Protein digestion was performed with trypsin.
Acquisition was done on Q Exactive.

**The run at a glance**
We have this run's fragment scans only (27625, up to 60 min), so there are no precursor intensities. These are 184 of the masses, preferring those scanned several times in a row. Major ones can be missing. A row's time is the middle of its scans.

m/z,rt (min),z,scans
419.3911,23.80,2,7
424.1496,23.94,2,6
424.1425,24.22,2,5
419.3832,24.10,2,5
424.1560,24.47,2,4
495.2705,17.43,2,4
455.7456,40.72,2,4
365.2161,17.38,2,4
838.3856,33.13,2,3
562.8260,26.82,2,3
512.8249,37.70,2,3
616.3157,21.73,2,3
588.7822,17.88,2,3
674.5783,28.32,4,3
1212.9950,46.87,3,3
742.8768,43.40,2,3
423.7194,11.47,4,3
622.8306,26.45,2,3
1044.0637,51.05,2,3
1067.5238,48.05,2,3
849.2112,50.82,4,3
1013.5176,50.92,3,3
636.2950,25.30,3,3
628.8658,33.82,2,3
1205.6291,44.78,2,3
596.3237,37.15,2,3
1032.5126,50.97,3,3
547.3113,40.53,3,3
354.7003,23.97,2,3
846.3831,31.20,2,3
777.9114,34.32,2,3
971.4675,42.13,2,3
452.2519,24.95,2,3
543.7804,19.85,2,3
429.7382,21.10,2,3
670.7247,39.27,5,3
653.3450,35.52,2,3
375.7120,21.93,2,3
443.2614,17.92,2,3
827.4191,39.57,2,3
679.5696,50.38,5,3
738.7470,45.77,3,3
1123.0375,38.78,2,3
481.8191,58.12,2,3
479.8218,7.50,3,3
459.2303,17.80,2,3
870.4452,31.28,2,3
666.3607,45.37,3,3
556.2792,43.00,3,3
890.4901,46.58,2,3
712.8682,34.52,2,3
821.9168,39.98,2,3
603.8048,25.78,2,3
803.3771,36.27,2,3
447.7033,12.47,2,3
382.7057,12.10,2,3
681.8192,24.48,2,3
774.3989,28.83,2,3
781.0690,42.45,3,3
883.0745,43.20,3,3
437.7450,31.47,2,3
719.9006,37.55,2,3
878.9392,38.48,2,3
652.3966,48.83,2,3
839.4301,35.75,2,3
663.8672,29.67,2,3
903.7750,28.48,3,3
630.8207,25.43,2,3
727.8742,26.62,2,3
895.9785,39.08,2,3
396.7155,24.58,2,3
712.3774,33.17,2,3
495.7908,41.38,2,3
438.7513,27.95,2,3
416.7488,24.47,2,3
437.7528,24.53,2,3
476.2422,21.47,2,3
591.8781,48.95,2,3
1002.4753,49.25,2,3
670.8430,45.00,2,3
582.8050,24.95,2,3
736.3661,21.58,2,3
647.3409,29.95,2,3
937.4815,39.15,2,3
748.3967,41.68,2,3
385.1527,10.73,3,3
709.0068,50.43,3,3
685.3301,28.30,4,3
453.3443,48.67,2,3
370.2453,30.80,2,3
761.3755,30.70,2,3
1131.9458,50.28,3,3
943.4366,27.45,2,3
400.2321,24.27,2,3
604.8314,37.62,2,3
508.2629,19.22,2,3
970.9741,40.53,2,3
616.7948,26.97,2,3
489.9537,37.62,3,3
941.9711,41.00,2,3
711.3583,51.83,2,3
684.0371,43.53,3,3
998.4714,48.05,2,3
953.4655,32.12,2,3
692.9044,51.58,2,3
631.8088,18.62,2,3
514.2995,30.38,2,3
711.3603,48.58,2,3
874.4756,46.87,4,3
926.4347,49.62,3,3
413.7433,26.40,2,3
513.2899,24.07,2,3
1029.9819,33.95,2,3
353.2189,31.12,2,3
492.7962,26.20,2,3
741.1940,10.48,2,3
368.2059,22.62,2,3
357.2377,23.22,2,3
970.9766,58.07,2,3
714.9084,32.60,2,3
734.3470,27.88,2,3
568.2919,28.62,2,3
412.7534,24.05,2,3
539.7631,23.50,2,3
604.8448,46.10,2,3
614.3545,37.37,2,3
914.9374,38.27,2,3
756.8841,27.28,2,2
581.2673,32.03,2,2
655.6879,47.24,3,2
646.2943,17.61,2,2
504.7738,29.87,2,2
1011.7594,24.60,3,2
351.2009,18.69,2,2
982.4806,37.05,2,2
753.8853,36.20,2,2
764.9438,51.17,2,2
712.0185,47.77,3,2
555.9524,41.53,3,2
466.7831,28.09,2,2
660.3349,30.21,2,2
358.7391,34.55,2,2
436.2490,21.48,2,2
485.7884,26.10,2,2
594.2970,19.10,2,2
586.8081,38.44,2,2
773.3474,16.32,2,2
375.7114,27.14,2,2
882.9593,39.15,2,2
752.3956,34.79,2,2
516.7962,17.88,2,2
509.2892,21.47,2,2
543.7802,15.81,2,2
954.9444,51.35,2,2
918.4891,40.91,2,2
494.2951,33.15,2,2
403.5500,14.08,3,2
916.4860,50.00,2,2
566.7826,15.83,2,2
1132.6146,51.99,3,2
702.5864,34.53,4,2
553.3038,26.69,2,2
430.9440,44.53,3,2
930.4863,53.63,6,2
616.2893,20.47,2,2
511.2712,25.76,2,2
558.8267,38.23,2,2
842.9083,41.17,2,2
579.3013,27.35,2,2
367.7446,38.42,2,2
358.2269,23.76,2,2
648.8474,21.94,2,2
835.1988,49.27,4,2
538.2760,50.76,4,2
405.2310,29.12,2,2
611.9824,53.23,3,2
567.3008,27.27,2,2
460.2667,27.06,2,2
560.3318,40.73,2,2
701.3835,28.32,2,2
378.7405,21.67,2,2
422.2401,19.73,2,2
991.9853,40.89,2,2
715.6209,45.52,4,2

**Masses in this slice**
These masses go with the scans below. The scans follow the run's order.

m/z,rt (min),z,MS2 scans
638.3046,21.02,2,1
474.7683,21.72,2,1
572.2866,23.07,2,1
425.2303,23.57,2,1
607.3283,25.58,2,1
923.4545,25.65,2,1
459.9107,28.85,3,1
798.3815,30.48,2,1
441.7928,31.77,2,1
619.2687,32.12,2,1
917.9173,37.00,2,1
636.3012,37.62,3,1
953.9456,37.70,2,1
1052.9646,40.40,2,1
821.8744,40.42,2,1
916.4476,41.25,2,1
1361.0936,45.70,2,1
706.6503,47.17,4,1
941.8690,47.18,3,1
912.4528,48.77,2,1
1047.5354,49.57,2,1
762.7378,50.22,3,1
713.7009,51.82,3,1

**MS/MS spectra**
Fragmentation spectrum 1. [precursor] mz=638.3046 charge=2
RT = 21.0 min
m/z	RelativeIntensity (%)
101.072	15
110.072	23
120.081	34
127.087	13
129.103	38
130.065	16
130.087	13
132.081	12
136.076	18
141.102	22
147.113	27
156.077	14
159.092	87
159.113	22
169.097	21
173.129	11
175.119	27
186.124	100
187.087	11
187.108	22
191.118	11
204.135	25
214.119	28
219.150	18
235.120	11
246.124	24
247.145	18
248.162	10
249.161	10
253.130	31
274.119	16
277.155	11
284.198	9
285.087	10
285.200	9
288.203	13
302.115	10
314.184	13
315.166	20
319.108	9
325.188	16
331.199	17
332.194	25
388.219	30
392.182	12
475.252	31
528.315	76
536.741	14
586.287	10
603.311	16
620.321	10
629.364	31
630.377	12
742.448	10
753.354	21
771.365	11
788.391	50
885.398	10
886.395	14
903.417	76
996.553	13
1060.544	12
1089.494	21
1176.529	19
Putative IDs:
  VSWDGQQSGPSK: very high, 99%
Fragment annotation:
147.113: y1+
331.199: y3+
388.219: y4+
475.252: y5+
603.311: y6+
788.391: y8+
903.417: y9+
1089.494: y10+
1176.529: y11+
187.108: b2+
129.103: y1-H2O+
130.087: y1-NH3+
586.287: y6-NH3+
771.365: y8-NH3+
886.395: y9-NH3+
536.741: y10-NH3++
169.097: b2-H2O+
159.113: a2+
101.072: imm Q
159.092: imm W

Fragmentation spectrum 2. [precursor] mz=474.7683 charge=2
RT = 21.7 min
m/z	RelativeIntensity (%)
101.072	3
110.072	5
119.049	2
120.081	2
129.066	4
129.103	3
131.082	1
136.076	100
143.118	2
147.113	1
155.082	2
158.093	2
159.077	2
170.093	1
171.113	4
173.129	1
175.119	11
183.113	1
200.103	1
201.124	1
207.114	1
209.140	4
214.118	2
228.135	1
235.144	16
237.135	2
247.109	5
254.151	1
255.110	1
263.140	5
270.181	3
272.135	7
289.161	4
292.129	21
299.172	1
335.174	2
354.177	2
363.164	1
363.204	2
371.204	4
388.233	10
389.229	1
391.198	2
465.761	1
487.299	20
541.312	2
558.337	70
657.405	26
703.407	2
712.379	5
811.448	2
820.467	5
Putative IDs:
  GAYVAVVNR: very high, 99%
Fragment annotation:
175.119: y1+
289.161: y2+
388.233: y3+
487.299: y4+
558.337: y5+
657.405: y6+
820.467: y7+
129.066: b2+
292.129: b3+
391.198: b4+
158.093: y1-NH3+
272.135: y2-NH3+
371.204: y3-NH3+
541.312: y5-NH3+
101.072: a2+
363.204: a4+
465.761: p-H2O++
143.118: internal VA-CO
171.113: internal VA
214.118: internal VN
235.144: internal YV-CO
263.140: internal YV
270.181: internal VAV
136.076: imm Y

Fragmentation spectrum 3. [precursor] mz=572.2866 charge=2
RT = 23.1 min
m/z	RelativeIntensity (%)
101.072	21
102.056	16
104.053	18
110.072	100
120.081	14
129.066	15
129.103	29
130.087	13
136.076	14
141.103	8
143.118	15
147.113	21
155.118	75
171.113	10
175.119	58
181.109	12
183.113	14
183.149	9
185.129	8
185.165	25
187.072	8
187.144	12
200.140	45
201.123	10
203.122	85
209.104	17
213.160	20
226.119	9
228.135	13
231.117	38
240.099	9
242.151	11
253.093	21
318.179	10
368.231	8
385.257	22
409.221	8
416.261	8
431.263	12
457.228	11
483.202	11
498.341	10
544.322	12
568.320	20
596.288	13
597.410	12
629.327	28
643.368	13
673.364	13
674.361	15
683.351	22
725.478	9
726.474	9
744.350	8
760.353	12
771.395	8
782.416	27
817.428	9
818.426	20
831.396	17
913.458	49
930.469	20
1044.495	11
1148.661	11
Putative IDs:
  VMMVDHLGNK: very high, 99%
Fragment annotation:
147.113: y1+
318.179: y3+
431.263: y4+
568.320: y5+
683.351: y6+
782.416: y7+
913.458: y8+
457.228: y8++
1044.495: y9+
231.117: b2+
129.103: y1-H2O+
130.087: y1-NH3+
203.122: a2+
483.202: internal MVDH
104.053: imm M
110.072: imm H

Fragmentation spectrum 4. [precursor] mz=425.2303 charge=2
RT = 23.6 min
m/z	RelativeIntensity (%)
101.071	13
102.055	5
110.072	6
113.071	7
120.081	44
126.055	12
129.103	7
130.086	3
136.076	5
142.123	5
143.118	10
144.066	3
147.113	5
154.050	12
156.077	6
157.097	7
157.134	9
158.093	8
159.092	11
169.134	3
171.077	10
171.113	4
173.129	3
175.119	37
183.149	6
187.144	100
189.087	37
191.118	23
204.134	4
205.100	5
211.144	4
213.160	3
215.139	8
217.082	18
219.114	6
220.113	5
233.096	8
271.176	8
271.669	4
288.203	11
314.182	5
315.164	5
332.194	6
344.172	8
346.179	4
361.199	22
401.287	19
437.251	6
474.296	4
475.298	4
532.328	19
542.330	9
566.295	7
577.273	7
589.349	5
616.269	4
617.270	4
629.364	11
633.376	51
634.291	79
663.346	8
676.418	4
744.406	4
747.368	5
Putative IDs:
  SETMILR: very high, 99%
Fragment annotation:
175.119: y1+
288.203: y2+
401.287: y3+
532.328: y4+
633.376: y5+
217.082: b2+
158.093: y1-NH3+
271.176: y2-NH3+
744.406: y6-H2O+
189.087: a2+
346.179: internal TMI
102.055: imm E

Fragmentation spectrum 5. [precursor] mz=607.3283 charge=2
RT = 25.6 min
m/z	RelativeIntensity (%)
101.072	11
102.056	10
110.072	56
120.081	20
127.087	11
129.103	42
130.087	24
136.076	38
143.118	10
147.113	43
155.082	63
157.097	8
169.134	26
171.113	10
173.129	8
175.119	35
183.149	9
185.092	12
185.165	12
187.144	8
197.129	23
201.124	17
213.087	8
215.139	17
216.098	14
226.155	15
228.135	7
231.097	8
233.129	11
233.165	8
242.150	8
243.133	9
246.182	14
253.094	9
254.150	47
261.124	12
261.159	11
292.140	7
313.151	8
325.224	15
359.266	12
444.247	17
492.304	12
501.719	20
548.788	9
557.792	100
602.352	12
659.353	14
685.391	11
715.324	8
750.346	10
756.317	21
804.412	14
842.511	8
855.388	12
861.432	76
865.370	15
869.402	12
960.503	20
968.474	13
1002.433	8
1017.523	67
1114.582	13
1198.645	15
Putative IDs:
  VPGVGSDQDLVK: very high, 99%
Fragment annotation:
147.113: y1+
246.182: y2+
359.266: y3+
602.352: y5+
804.412: y7+
861.432: y8+
960.503: y9+
1017.523: y10+
1114.582: y11+
557.792: y11++
197.129: b2+
254.150: b3+
855.388: b9+
968.474: b10+
129.103: y1-H2O+
130.087: y1-NH3+
548.788: y11-H2O++
169.134: a2+
226.155: a3+
127.087: internal PG-CO
155.082: internal PG
157.097: internal GV
101.072: imm Q

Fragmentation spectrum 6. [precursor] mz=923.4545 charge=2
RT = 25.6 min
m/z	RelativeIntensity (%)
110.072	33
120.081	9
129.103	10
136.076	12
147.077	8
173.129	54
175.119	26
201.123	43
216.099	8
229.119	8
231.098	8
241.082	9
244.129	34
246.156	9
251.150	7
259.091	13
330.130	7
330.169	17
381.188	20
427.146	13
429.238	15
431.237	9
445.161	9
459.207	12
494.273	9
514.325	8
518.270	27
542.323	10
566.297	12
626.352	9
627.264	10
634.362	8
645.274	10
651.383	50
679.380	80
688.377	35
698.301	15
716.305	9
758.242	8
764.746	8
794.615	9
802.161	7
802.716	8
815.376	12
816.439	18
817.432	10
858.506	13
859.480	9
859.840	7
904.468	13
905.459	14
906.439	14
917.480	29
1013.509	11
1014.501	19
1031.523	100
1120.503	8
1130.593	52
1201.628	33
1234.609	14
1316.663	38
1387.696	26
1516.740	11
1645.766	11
Putative IDs:
  TVEEADAVNTQGLSNAAR: very high, 99%
Fragment annotation:
175.119: y1+
246.156: y2+
431.237: y4+
518.270: y5+
688.377: y7+
816.439: y8+
917.480: y9+
1031.523: y10+
1130.593: y11+
1201.628: y12+
1316.663: y13+
1387.696: y14+
1516.740: y15+
1645.766: y16+
201.123: b2+
330.169: b3+
459.207: b4+
645.274: b6+
716.305: b7+
815.376: b8+
1013.509: y10-H2O+
1014.501: y10-NH3+
627.264: b6-H2O+
698.301: b7-H2O+
173.129: a2+
216.099: internal NT
229.119: internal VE
231.098: internal EE-CO
241.082: internal EE-H2O
259.091: internal EE
330.130: internal EEA

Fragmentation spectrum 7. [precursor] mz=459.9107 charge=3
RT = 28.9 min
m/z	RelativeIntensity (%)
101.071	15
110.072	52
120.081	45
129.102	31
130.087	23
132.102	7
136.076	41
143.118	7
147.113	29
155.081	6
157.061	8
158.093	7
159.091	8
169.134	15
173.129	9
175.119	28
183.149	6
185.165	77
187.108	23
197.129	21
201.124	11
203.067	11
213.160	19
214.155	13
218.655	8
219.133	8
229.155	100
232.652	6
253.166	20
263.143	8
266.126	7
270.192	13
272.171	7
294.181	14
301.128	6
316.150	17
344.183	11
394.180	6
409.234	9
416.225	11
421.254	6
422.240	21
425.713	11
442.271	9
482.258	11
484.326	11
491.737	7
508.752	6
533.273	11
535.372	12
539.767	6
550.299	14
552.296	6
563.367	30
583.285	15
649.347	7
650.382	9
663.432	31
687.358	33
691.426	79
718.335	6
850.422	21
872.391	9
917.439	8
Putative IDs:
  LVSDLYHQGAFK: very high, 99%
Fragment annotation:
147.113: y1+
294.181: y2+
422.240: y4+
550.299: y5+
687.358: y6+
344.183: y6++
850.422: y7+
425.713: y7++
482.258: y8++
539.767: y9++
583.285: y10++
213.160: b2+
129.102: y1-H2O+
130.087: y1-NH3+
533.273: y5-NH3+
185.165: a2+
316.150: internal SDL
101.071: imm Q
110.072: imm H
120.081: imm F
136.076: imm Y

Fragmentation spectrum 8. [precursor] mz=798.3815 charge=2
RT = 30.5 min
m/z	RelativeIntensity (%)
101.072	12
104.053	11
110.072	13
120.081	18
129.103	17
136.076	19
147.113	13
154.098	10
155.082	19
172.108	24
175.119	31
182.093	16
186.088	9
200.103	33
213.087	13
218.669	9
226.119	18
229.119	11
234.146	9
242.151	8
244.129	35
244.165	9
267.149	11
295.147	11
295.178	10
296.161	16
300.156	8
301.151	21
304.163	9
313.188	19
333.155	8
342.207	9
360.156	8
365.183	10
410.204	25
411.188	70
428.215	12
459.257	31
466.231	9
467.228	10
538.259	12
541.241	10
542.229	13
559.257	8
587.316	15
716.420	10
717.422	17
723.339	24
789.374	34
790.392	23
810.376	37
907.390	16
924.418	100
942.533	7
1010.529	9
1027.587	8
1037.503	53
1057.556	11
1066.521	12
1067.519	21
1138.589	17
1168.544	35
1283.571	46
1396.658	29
Putative IDs:
  QALDMINSGQAYER: very high, 99%
Fragment annotation:
175.119: y1+
304.163: y2+
467.228: y3+
538.259: y4+
723.339: y6+
810.376: y7+
924.418: y8+
1037.503: y9+
1168.544: y10+
1283.571: y11+
1396.658: y12+
200.103: b2+
313.188: b3+
428.215: b4+
559.257: b5+
907.390: y8-NH3+
182.093: b2-H2O+
295.178: b3-H2O+
296.161: b3-NH3+
410.204: b4-H2O+
411.188: b4-NH3+
541.241: b5-H2O+
542.229: b5-NH3+
101.072: a1+
172.108: a2+
789.374: p-H2O++
186.088: internal GQ
229.119: internal LD
300.156: internal ALD
360.156: internal LDM
104.053: imm M
136.076: imm Y

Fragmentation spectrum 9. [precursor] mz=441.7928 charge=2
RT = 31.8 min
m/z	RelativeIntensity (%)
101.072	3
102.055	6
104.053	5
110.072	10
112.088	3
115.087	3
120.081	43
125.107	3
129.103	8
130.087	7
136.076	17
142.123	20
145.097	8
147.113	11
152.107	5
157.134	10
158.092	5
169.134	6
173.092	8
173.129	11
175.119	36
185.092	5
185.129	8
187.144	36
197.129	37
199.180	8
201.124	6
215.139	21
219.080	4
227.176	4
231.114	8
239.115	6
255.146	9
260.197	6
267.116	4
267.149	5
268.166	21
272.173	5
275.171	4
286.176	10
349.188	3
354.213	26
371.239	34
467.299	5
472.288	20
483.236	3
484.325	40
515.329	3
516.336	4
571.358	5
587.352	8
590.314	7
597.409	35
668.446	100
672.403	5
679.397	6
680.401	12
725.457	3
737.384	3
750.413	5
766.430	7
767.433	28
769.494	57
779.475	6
Putative IDs:
  ITAILPVR: very high, 99%
Fragment annotation:
175.119: y1+
371.239: y3+
484.325: y4+
597.409: y5+
668.446: y6+
769.494: y7+
215.139: b2+
286.176: b3+
158.092: y1-NH3+
354.213: y3-NH3+
467.299: y4-NH3+
197.129: b2-H2O+
268.166: b3-H2O+
187.144: a2+
145.097: internal TA-CO
157.134: internal AI-CO
173.092: internal TA
185.129: internal AI
199.180: internal IL-CO
227.176: internal IL
112.088: imm R-NH3

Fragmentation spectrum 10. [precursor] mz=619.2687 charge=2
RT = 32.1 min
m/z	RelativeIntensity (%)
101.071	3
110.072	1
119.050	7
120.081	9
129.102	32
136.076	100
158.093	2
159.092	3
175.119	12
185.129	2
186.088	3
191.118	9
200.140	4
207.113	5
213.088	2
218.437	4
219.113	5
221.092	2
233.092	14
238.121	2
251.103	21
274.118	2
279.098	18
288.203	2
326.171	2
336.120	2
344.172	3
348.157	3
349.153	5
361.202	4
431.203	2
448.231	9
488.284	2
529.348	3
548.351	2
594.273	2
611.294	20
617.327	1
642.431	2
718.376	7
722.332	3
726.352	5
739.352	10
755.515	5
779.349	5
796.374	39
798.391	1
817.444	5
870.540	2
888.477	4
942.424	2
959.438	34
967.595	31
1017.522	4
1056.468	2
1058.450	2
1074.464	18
Putative IDs:
  YDYGQYSWR: very high, 99%
Fragment annotation:
175.119: y1+
361.202: y2+
448.231: y3+
611.294: y4+
739.352: y5+
796.374: y6+
959.438: y7+
1074.464: y8+
279.098: b2+
158.093: y1-NH3+
344.172: y2-NH3+
431.203: y3-NH3+
594.273: y4-NH3+
722.332: y5-NH3+
779.349: y6-NH3+
251.103: a2+
186.088: internal GQ
221.092: internal YG
274.118: internal SW
336.120: internal DYG
349.153: internal YGQ
101.071: imm Q
136.076: imm Y
159.092: imm W
Likely co-fragmented peptide: AAKPDLILIAGR, charge 2, m/z 619.39; its peaks: y5+ 529.348, y6+ 642.431, y7+ 755.515, y8+ 870.540, y9+ 967.595

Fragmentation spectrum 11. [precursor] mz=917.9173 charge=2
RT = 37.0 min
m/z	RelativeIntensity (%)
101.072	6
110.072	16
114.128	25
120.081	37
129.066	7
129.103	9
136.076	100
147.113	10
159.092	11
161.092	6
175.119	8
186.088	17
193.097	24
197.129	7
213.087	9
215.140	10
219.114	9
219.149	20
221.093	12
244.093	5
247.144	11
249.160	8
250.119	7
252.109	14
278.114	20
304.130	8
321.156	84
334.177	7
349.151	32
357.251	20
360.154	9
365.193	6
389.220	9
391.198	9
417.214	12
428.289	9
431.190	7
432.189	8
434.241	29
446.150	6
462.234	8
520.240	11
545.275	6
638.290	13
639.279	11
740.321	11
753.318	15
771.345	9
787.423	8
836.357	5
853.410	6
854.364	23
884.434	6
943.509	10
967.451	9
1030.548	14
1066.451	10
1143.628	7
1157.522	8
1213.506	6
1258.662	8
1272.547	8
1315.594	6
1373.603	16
Putative IDs:
  AGGYLTDGTDLHNPDFAA: very high, 99%
Fragment annotation:
161.092: y2+
520.240: y5+
771.345: y7+
884.434: y8+
1157.522: y11+
1272.547: y12+
1373.603: y13+
129.066: b2+
186.088: b3+
349.151: b4+
462.234: b5+
1315.594: b13+
545.275: b6-H2O+
101.072: a2+
321.156: a4+
434.241: a5+
278.114: internal GGY
334.177: internal GYL
360.154: internal PDF
365.193: internal LHN
391.198: internal GGYL
110.072: imm H
120.081: imm F
136.076: imm Y

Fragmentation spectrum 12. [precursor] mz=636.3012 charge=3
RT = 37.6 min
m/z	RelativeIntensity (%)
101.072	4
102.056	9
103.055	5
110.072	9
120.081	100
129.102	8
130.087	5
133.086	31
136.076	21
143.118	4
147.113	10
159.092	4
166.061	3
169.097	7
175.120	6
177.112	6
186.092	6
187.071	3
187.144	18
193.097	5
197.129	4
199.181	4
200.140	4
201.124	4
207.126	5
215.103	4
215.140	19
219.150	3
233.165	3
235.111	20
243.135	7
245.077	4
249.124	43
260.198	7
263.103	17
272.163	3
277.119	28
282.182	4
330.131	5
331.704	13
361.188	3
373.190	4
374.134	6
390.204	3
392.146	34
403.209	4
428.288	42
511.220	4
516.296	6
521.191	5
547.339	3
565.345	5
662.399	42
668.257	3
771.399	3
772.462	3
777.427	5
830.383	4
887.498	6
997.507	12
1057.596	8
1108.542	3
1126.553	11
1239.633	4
Putative IDs:
  FEDFEIEGYDPHPAIK: very high, 99%
Fragment annotation:
147.113: y1+
260.198: y2+
428.288: y4+
565.345: y5+
662.399: y6+
331.704: y6++
777.427: y7+
997.507: y9+
1126.553: y10+
1239.633: y11+
277.119: b2+
392.146: b3+
668.257: b5+
129.102: y1-H2O+
130.087: y1-NH3+
1108.542: y10-H2O+
374.134: b3-H2O+
249.124: a2+
169.097: internal PA
187.071: internal EG
215.140: internal EI-CO
243.135: internal EI
245.077: internal ED
263.103: internal DF
282.182: internal PAI
390.204: internal FEI
403.209: internal PHPA
516.296: internal PHPAI
521.191: internal EDFE
102.056: imm E
110.072: imm H
120.081: imm F
136.076: imm Y

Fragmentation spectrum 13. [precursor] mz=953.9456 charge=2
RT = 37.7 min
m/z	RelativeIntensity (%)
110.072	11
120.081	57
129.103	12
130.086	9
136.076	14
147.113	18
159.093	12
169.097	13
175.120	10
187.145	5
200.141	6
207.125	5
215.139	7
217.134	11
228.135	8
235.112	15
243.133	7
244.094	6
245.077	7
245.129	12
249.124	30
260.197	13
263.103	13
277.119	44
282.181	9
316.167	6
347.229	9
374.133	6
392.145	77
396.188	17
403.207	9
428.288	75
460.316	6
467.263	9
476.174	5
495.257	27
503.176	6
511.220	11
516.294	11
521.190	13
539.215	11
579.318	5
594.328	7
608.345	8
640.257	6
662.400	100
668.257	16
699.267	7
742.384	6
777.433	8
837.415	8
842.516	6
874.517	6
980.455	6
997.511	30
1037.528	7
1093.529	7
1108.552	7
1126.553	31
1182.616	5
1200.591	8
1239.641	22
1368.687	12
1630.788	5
Same neutral mass as scan 12, at another charge and at about the same time. Recurring here: that scan's y1+, y2+, y4+, y6+, y7+, y9+, y10+ and y11+.
Putative IDs:
  FEDFEIEGYDPHPAIK: very high, 99%
Fragment annotation:
147.113: y1+
260.197: y2+
428.288: y4+
662.400: y6+
777.433: y7+
997.511: y9+
1126.553: y10+
1239.641: y11+
1368.687: y12+
1630.788: y14+
277.119: b2+
392.145: b3+
539.215: b4+
668.257: b5+
129.103: y1-H2O+
130.086: y1-NH3+
1108.552: y10-H2O+
374.133: b3-H2O+
249.124: a2+
511.220: a4+
169.097: internal PA
215.139: internal EI-CO
243.133: internal EI
245.077: internal ED
263.103: internal DF
282.181: internal PAI
403.207: internal PHPA
516.294: internal PHPAI
521.190: internal EDFE
110.072: imm H
120.081: imm F
136.076: imm Y
Likely co-fragmented peptide: FPASGNMYSINEGNYIK, charge 2, m/z 952.95; its peaks: b2+ 245.129, b3+ 316.167, y5+ 594.328, y7+ 837.415, y9+ 1037.528, y10+ 1200.591

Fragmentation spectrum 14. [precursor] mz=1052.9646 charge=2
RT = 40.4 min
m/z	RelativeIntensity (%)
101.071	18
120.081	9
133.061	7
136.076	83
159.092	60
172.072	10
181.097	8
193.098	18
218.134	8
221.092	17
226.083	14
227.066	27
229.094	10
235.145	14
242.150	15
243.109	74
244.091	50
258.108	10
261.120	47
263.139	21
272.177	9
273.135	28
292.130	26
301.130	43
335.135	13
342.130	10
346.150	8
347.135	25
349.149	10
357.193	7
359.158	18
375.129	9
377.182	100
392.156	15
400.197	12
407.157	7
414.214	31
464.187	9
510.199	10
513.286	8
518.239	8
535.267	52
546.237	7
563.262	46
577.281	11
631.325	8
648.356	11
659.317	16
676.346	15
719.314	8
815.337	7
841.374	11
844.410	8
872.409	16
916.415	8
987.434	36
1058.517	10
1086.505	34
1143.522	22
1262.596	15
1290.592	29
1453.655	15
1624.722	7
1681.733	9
Putative IDs:
  LGWSQYHDVGFYGNGYQN: very high, 99%
Fragment annotation:
133.061: y1+
261.120: y2+
815.337: y7+
357.193: b3+
872.409: b7+
987.434: b8+
1086.505: b9+
1143.522: b10+
1290.592: b11+
1453.655: b12+
1624.722: b14+
1681.733: b15+
841.374: b15++
243.109: y2-H2O+
244.091: y2-NH3+
407.157: y3-NH3+
563.262: b10-H2O++
844.410: a7+
1262.596: a11+
229.094: internal GNG
335.135: internal YGN
349.149: internal GYQ
392.156: internal YGNG
101.071: imm Q
120.081: imm F
136.076: imm Y
159.092: imm W

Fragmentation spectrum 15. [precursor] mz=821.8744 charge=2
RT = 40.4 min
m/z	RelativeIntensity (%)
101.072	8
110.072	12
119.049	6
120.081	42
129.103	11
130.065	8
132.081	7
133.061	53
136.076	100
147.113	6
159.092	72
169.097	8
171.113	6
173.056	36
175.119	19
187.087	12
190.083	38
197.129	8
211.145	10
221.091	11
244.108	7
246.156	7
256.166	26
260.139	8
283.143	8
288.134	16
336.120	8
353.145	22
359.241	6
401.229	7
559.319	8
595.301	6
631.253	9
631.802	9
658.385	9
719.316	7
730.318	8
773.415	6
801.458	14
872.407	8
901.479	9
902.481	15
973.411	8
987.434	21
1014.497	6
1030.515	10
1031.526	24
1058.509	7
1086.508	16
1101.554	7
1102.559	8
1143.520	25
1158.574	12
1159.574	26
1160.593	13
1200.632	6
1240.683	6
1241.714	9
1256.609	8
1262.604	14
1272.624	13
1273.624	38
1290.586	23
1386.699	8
Compared with scan 14, the neutral mass is about 462.18 Da lighter. The peaks in common include that scan's b7+, b8+, b9+, b10+, b11+ and y1+.
Putative IDs:
  LGWSQYHDVGFYGN: very high, 99%
Fragment annotation:
133.061: y1+
190.083: y2+
353.145: y3+
171.113: b2+
872.407: b7+
987.434: b8+
1086.508: b9+
1143.520: b10+
1290.586: b11+
173.056: y2-NH3+
336.120: y3-NH3+
1058.509: a9+
1262.604: a11+
221.091: internal YG
244.108: internal GW
101.072: imm Q
110.072: imm H
120.081: imm F
136.076: imm Y
159.092: imm W

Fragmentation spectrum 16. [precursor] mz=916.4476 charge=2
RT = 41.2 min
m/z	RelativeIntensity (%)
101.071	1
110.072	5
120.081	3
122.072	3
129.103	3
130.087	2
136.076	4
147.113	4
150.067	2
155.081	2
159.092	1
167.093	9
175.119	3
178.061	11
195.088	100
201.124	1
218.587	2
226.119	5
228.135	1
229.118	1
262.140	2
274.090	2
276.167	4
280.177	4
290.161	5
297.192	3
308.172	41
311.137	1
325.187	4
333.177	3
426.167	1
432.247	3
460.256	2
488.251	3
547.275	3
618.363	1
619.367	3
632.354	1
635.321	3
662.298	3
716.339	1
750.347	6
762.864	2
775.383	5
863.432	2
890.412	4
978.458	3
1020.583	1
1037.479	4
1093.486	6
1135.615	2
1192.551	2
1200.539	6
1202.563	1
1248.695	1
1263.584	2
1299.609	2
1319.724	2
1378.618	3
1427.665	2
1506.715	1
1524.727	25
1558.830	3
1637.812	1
Putative IDs:
  GHIPGAVYFDIDDVADK: very high, 99%
Fragment annotation:
147.113: y1+
262.140: y2+
333.177: y3+
432.247: y4+
547.275: y5+
662.298: y6+
775.383: y7+
890.412: y8+
1037.479: y9+
1200.539: y10+
1299.609: y11+
1427.665: y13+
1524.727: y14+
762.864: y14++
1637.812: y15+
195.088: b2+
308.172: b3+
632.354: b7+
129.103: y1-H2O+
130.087: y1-NH3+
1506.715: y14-H2O+
290.161: b3-H2O+
167.093: a2+
280.177: a3+
155.081: internal PG
201.124: internal DI-CO
226.119: internal PGA
228.135: internal GAV
229.118: internal DI
311.137: internal YF
325.187: internal PGAV
426.167: internal YFD
488.251: internal PGAVY
635.321: internal PGAVYF
110.072: imm H
120.081: imm F
136.076: imm Y

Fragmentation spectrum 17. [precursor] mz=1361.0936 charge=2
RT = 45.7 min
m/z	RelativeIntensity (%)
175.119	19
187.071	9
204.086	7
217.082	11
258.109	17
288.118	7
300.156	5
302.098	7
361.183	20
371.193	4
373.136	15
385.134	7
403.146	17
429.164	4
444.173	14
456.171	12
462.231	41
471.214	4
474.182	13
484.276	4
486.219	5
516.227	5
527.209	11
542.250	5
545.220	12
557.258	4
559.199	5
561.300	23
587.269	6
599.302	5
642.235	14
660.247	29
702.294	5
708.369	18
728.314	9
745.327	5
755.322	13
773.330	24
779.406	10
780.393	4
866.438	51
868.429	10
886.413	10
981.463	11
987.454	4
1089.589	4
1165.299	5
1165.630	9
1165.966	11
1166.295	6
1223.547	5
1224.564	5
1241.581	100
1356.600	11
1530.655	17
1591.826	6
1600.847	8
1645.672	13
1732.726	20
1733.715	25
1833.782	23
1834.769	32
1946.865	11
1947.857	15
Putative IDs:
  TDADAADLLTSDC[+71.0371]DPYDSAFVTGER with an M+2 precursor: very high, 99%
Fragment annotation:
175.119: y1+
361.183: y3+
462.231: y4+
561.300: y5+
708.369: y6+
779.406: y7+
866.438: y8+
981.463: y9+
1241.581: y11+
1356.600: y12+
1530.655: y13+
1645.672: y14+
1732.726: y15+
217.082: b2+
288.118: b3+
403.146: b4+
474.182: b5+
545.220: b6+
660.247: b7+
773.330: b8+
886.413: b9+
987.454: b10+
1224.564: y11-NH3+
385.134: b4-H2O+
456.171: b5-H2O+
527.209: b6-H2O+
642.235: b7-H2O+
755.322: b8-H2O+
187.071: internal DA
258.109: internal ADA
300.156: internal ADL
302.098: internal DAD
371.193: internal AADL
373.136: internal DADA
1733.715: y15+ 13C

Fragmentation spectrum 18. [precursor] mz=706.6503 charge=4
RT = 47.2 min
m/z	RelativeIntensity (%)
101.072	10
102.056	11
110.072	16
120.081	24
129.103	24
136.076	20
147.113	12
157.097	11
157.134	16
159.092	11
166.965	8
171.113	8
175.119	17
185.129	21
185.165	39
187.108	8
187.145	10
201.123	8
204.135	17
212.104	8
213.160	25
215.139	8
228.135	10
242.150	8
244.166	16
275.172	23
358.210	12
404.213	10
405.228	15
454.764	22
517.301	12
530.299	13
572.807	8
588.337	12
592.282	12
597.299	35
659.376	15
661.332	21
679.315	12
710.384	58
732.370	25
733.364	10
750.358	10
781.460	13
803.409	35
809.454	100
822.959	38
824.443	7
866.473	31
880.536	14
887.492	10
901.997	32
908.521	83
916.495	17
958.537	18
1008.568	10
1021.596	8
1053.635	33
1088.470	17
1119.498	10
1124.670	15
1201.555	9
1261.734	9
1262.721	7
Putative IDs:
  RPEVDLVVIASPNATHAPLALAALEAGK: very high, 99%
Fragment annotation:
147.113: y1+
204.135: y2+
275.172: y3+
404.213: y4+
517.301: y5+
588.337: y6+
659.376: y7+
1053.635: y11+
1124.670: y12+
1261.734: y13+
822.959: y17++
866.473: y18++
901.997: y19++
958.537: y20++
597.299: b5+
710.384: b6+
809.454: b7+
405.228: b7++
908.521: b8+
454.764: b8++
129.103: y1-H2O+
187.108: y2-NH3+
781.460: a7+
157.134: internal IA-CO
185.129: internal IA
185.165: internal LV-CO
212.104: internal PN
213.160: internal LV
592.282: internal PNATHA
102.056: imm E
110.072: imm H

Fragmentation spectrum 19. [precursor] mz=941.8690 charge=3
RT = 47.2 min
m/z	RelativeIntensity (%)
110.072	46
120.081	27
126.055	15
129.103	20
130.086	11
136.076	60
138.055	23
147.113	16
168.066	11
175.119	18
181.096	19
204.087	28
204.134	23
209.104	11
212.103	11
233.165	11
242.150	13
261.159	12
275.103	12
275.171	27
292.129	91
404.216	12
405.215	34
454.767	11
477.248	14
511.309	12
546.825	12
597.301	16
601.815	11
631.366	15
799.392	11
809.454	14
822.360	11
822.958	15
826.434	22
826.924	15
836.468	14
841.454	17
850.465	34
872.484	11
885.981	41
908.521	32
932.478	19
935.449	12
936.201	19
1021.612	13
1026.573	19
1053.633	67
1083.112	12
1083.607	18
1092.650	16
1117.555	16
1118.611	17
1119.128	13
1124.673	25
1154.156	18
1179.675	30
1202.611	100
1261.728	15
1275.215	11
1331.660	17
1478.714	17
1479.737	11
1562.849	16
The same neutral mass as scan 18, at another charge and at about the same time. The peaks in common include scan 18's y1+, y2+, y3+, y4+, y11+, y12+, y13+ and y17++.
Putative IDs:
  RPEVDLVVIASPNATHAPLALAALEAGK: very high, 98%
Fragment annotation:
147.113: y1+
204.134: y2+
275.171: y3+
404.216: y4+
1053.633: y11+
1124.673: y12+
1261.728: y13+
631.366: y13++
822.958: y17++
597.301: b5+
809.454: b7+
908.521: b8+
454.767: b8++
1021.612: b9+
511.309: b9++
1092.650: b10+
546.825: b10++
1179.675: b11+
1562.849: b15+
850.465: b16++
885.981: b17++
1026.573: b20++
1083.112: b21++
1118.611: b22++
1154.156: b23++
1275.215: b25++
129.103: y1-H2O+
130.086: y1-NH3+
841.454: b16-H2O++
936.201: p-NH3+++
209.104: internal HA
212.103: internal PN
110.072: imm H
1083.607: b21++ 13C
Likely co-fragmented peptide: YQLFEPGLLETDGVC[+71.0371]K, charge 2, m/z 941.97; its peaks: b2+ 292.129, b3+ 405.215, y4+ 477.248, y8+ 935.449, y11+ 1202.611, y12+ 1331.660

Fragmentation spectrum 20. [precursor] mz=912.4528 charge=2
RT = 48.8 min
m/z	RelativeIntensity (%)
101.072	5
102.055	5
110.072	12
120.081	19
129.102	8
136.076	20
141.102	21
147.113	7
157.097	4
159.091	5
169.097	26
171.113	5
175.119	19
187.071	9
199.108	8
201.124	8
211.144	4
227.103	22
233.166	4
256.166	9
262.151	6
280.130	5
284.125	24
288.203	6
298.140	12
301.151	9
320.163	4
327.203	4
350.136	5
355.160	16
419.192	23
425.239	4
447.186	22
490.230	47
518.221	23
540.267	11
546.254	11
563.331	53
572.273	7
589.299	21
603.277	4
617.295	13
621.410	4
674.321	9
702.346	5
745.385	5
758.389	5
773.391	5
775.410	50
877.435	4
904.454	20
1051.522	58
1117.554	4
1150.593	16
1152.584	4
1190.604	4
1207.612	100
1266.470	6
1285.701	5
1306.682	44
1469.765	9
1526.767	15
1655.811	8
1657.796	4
Putative IDs:
  APEGYVGVFEPDAGFLR: very high, 99%
Fragment annotation:
175.119: y1+
288.203: y2+
563.331: y5+
775.410: y7+
904.454: y8+
1051.522: y9+
1150.593: y10+
1207.612: y11+
1306.682: y12+
1526.767: y14+
1655.811: y15+
169.097: b2+
298.140: b3+
355.160: b4+
518.221: b5+
617.295: b6+
674.321: b7+
773.391: b8+
758.389: y7-NH3+
280.130: b3-H2O+
141.102: a2+
490.230: a5+
589.299: a6+
745.385: a8+
129.102: internal VG-CO
157.097: internal VG
187.071: internal EG
199.108: internal PE-CO
227.103: internal PE
256.166: internal VGV
284.125: internal PEG
320.163: internal GYV
350.136: internal EGY
447.186: internal PEGY
546.254: internal PEGYV
603.277: internal PEGYVG
102.055: imm E
120.081: imm F
136.076: imm Y

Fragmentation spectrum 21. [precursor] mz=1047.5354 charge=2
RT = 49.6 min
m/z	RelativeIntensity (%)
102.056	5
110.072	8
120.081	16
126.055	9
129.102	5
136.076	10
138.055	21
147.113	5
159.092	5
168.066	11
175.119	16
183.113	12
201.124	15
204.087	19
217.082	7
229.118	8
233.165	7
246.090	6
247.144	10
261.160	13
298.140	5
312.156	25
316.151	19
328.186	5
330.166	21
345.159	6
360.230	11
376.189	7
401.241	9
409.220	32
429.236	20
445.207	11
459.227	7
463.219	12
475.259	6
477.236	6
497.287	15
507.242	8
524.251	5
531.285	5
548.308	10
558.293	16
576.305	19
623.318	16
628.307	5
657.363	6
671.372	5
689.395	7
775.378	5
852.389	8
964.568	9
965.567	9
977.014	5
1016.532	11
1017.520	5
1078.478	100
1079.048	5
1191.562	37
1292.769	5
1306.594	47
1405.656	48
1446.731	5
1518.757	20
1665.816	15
Putative IDs:
  LSEVFIVDLPENDVDYAR: high, 90%
Fragment annotation:
175.119: y1+
409.220: y3+
524.251: y4+
623.318: y5+
852.389: y7+
1078.478: y9+
1191.562: y10+
1306.594: y11+
1405.656: y12+
1518.757: y13+
1665.816: y14+
201.124: b2+
330.166: b3+
429.236: b4+
576.305: b5+
689.395: b6+
183.113: b2-H2O+
312.156: b3-H2O+
558.293: b5-H2O+
671.372: b6-H2O+
401.241: a4+
548.308: a5+
217.082: internal SE
229.118: internal EV
233.165: internal FI-CO
247.144: internal VF
261.160: internal FI
298.140: internal SEV-H2O
316.151: internal SEV
328.186: internal IVD
360.230: internal VFI
376.189: internal EVF
463.219: internal SEVF
475.259: internal FIVD
102.056: imm E
120.081: imm F
136.076: imm Y

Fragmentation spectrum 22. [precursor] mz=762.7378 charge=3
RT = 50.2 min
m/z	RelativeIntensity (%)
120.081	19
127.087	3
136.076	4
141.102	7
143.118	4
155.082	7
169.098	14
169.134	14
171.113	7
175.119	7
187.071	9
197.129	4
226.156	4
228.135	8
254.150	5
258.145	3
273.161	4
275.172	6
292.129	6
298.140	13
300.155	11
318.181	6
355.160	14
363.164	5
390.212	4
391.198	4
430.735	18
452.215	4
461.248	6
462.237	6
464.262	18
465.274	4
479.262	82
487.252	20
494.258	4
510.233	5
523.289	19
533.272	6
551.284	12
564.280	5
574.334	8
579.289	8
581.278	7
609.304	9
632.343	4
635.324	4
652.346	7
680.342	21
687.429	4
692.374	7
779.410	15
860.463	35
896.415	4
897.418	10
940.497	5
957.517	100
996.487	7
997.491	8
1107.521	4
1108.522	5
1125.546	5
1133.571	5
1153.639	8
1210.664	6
Putative IDs:
  VAFAGYAVPAEGPVPPAIDFAAR: very high, 99%
Fragment annotation:
175.119: y1+
464.262: y4+
579.289: y5+
692.374: y6+
860.463: y8+
430.735: y8++
957.517: y9+
479.262: y9++
1153.639: y11+
1210.664: y12+
171.113: b2+
318.181: b3+
609.304: b6+
680.342: b7+
779.410: b8+
1133.571: b12+
940.497: y9-NH3+
143.118: a2+
652.346: a7+
127.087: internal GP-CO
141.102: internal PA-CO
155.082: internal GP
169.098: internal PA
169.134: internal VP-CO
187.071: internal EG
197.129: internal VP
254.150: internal GPV
292.129: internal AGY
298.140: internal PAE
300.155: internal AID
355.160: internal PAEG
363.164: internal AGYA
391.198: internal GYAV
452.215: internal PAEGP
494.258: internal PPAID
551.284: internal PAEGPV
120.081: imm F
136.076: imm Y

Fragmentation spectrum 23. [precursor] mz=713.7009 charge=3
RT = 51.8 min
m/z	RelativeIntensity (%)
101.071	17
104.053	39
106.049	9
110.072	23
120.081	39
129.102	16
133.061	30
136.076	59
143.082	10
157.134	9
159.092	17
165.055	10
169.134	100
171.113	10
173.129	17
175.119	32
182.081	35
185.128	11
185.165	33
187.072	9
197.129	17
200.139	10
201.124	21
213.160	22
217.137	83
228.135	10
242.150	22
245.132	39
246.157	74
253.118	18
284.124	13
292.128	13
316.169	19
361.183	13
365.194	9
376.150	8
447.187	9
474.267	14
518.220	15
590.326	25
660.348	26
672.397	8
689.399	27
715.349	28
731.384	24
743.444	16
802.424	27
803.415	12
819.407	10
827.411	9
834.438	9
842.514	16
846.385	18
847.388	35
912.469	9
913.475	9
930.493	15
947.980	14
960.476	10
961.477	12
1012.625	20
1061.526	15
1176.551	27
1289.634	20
Putative IDs:
  LMAAVLNHLDMQAAWLDAR: very high, 99%
Fragment annotation:
175.119: y1+
246.157: y2+
361.183: y3+
474.267: y4+
660.348: y5+
731.384: y6+
802.424: y7+
1061.526: y9+
1176.551: y10+
1289.634: y11+
827.411: y14++
912.469: y16++
947.980: y17++
245.132: b2+
316.169: b3+
217.137: a2+
242.150: internal AAV
365.194: internal LNH
101.071: imm Q
104.053: imm M
110.072: imm H
159.092: imm W

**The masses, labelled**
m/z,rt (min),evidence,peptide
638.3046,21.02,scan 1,VSWDGQQSGPSK
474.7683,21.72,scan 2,GAYVAVVNR
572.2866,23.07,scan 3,VMMVDHLGNK
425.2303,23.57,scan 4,SETMILR
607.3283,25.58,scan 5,VPGVGSDQDLVK
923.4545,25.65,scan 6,TVEEADAVNTQGLSNAAR
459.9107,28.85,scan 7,LVSDLYHQGAFK
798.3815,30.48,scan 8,QALDMINSGQAYER
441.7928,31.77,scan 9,ITAILPVR
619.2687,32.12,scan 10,YDYGQYSWR
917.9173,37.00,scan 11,AGGYLTDGTDLHNPDFAA
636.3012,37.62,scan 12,FEDFEIEGYDPHPAIK
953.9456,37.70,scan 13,FEDFEIEGYDPHPAIK
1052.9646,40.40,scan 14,LGWSQYHDVGFYGNGYQN
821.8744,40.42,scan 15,LGWSQYHDVGFYGN
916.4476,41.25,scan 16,GHIPGAVYFDIDDVADK
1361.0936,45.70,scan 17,TDADAADLLTSDC[+71.0371]DPYDSAFVTGER with an M+2 precursor
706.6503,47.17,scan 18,RPEVDLVVIASPNATHAPLALAALEAGK
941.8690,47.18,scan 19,RPEVDLVVIASPNATHAPLALAALEAGK
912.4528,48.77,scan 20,APEGYVGVFEPDAGFLR
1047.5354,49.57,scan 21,LSEVFIVDLPENDVDYAR
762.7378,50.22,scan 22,VAFAGYAVPAEGPVPPAIDFAAR
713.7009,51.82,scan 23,LMAAVLNHLDMQAAWLDAR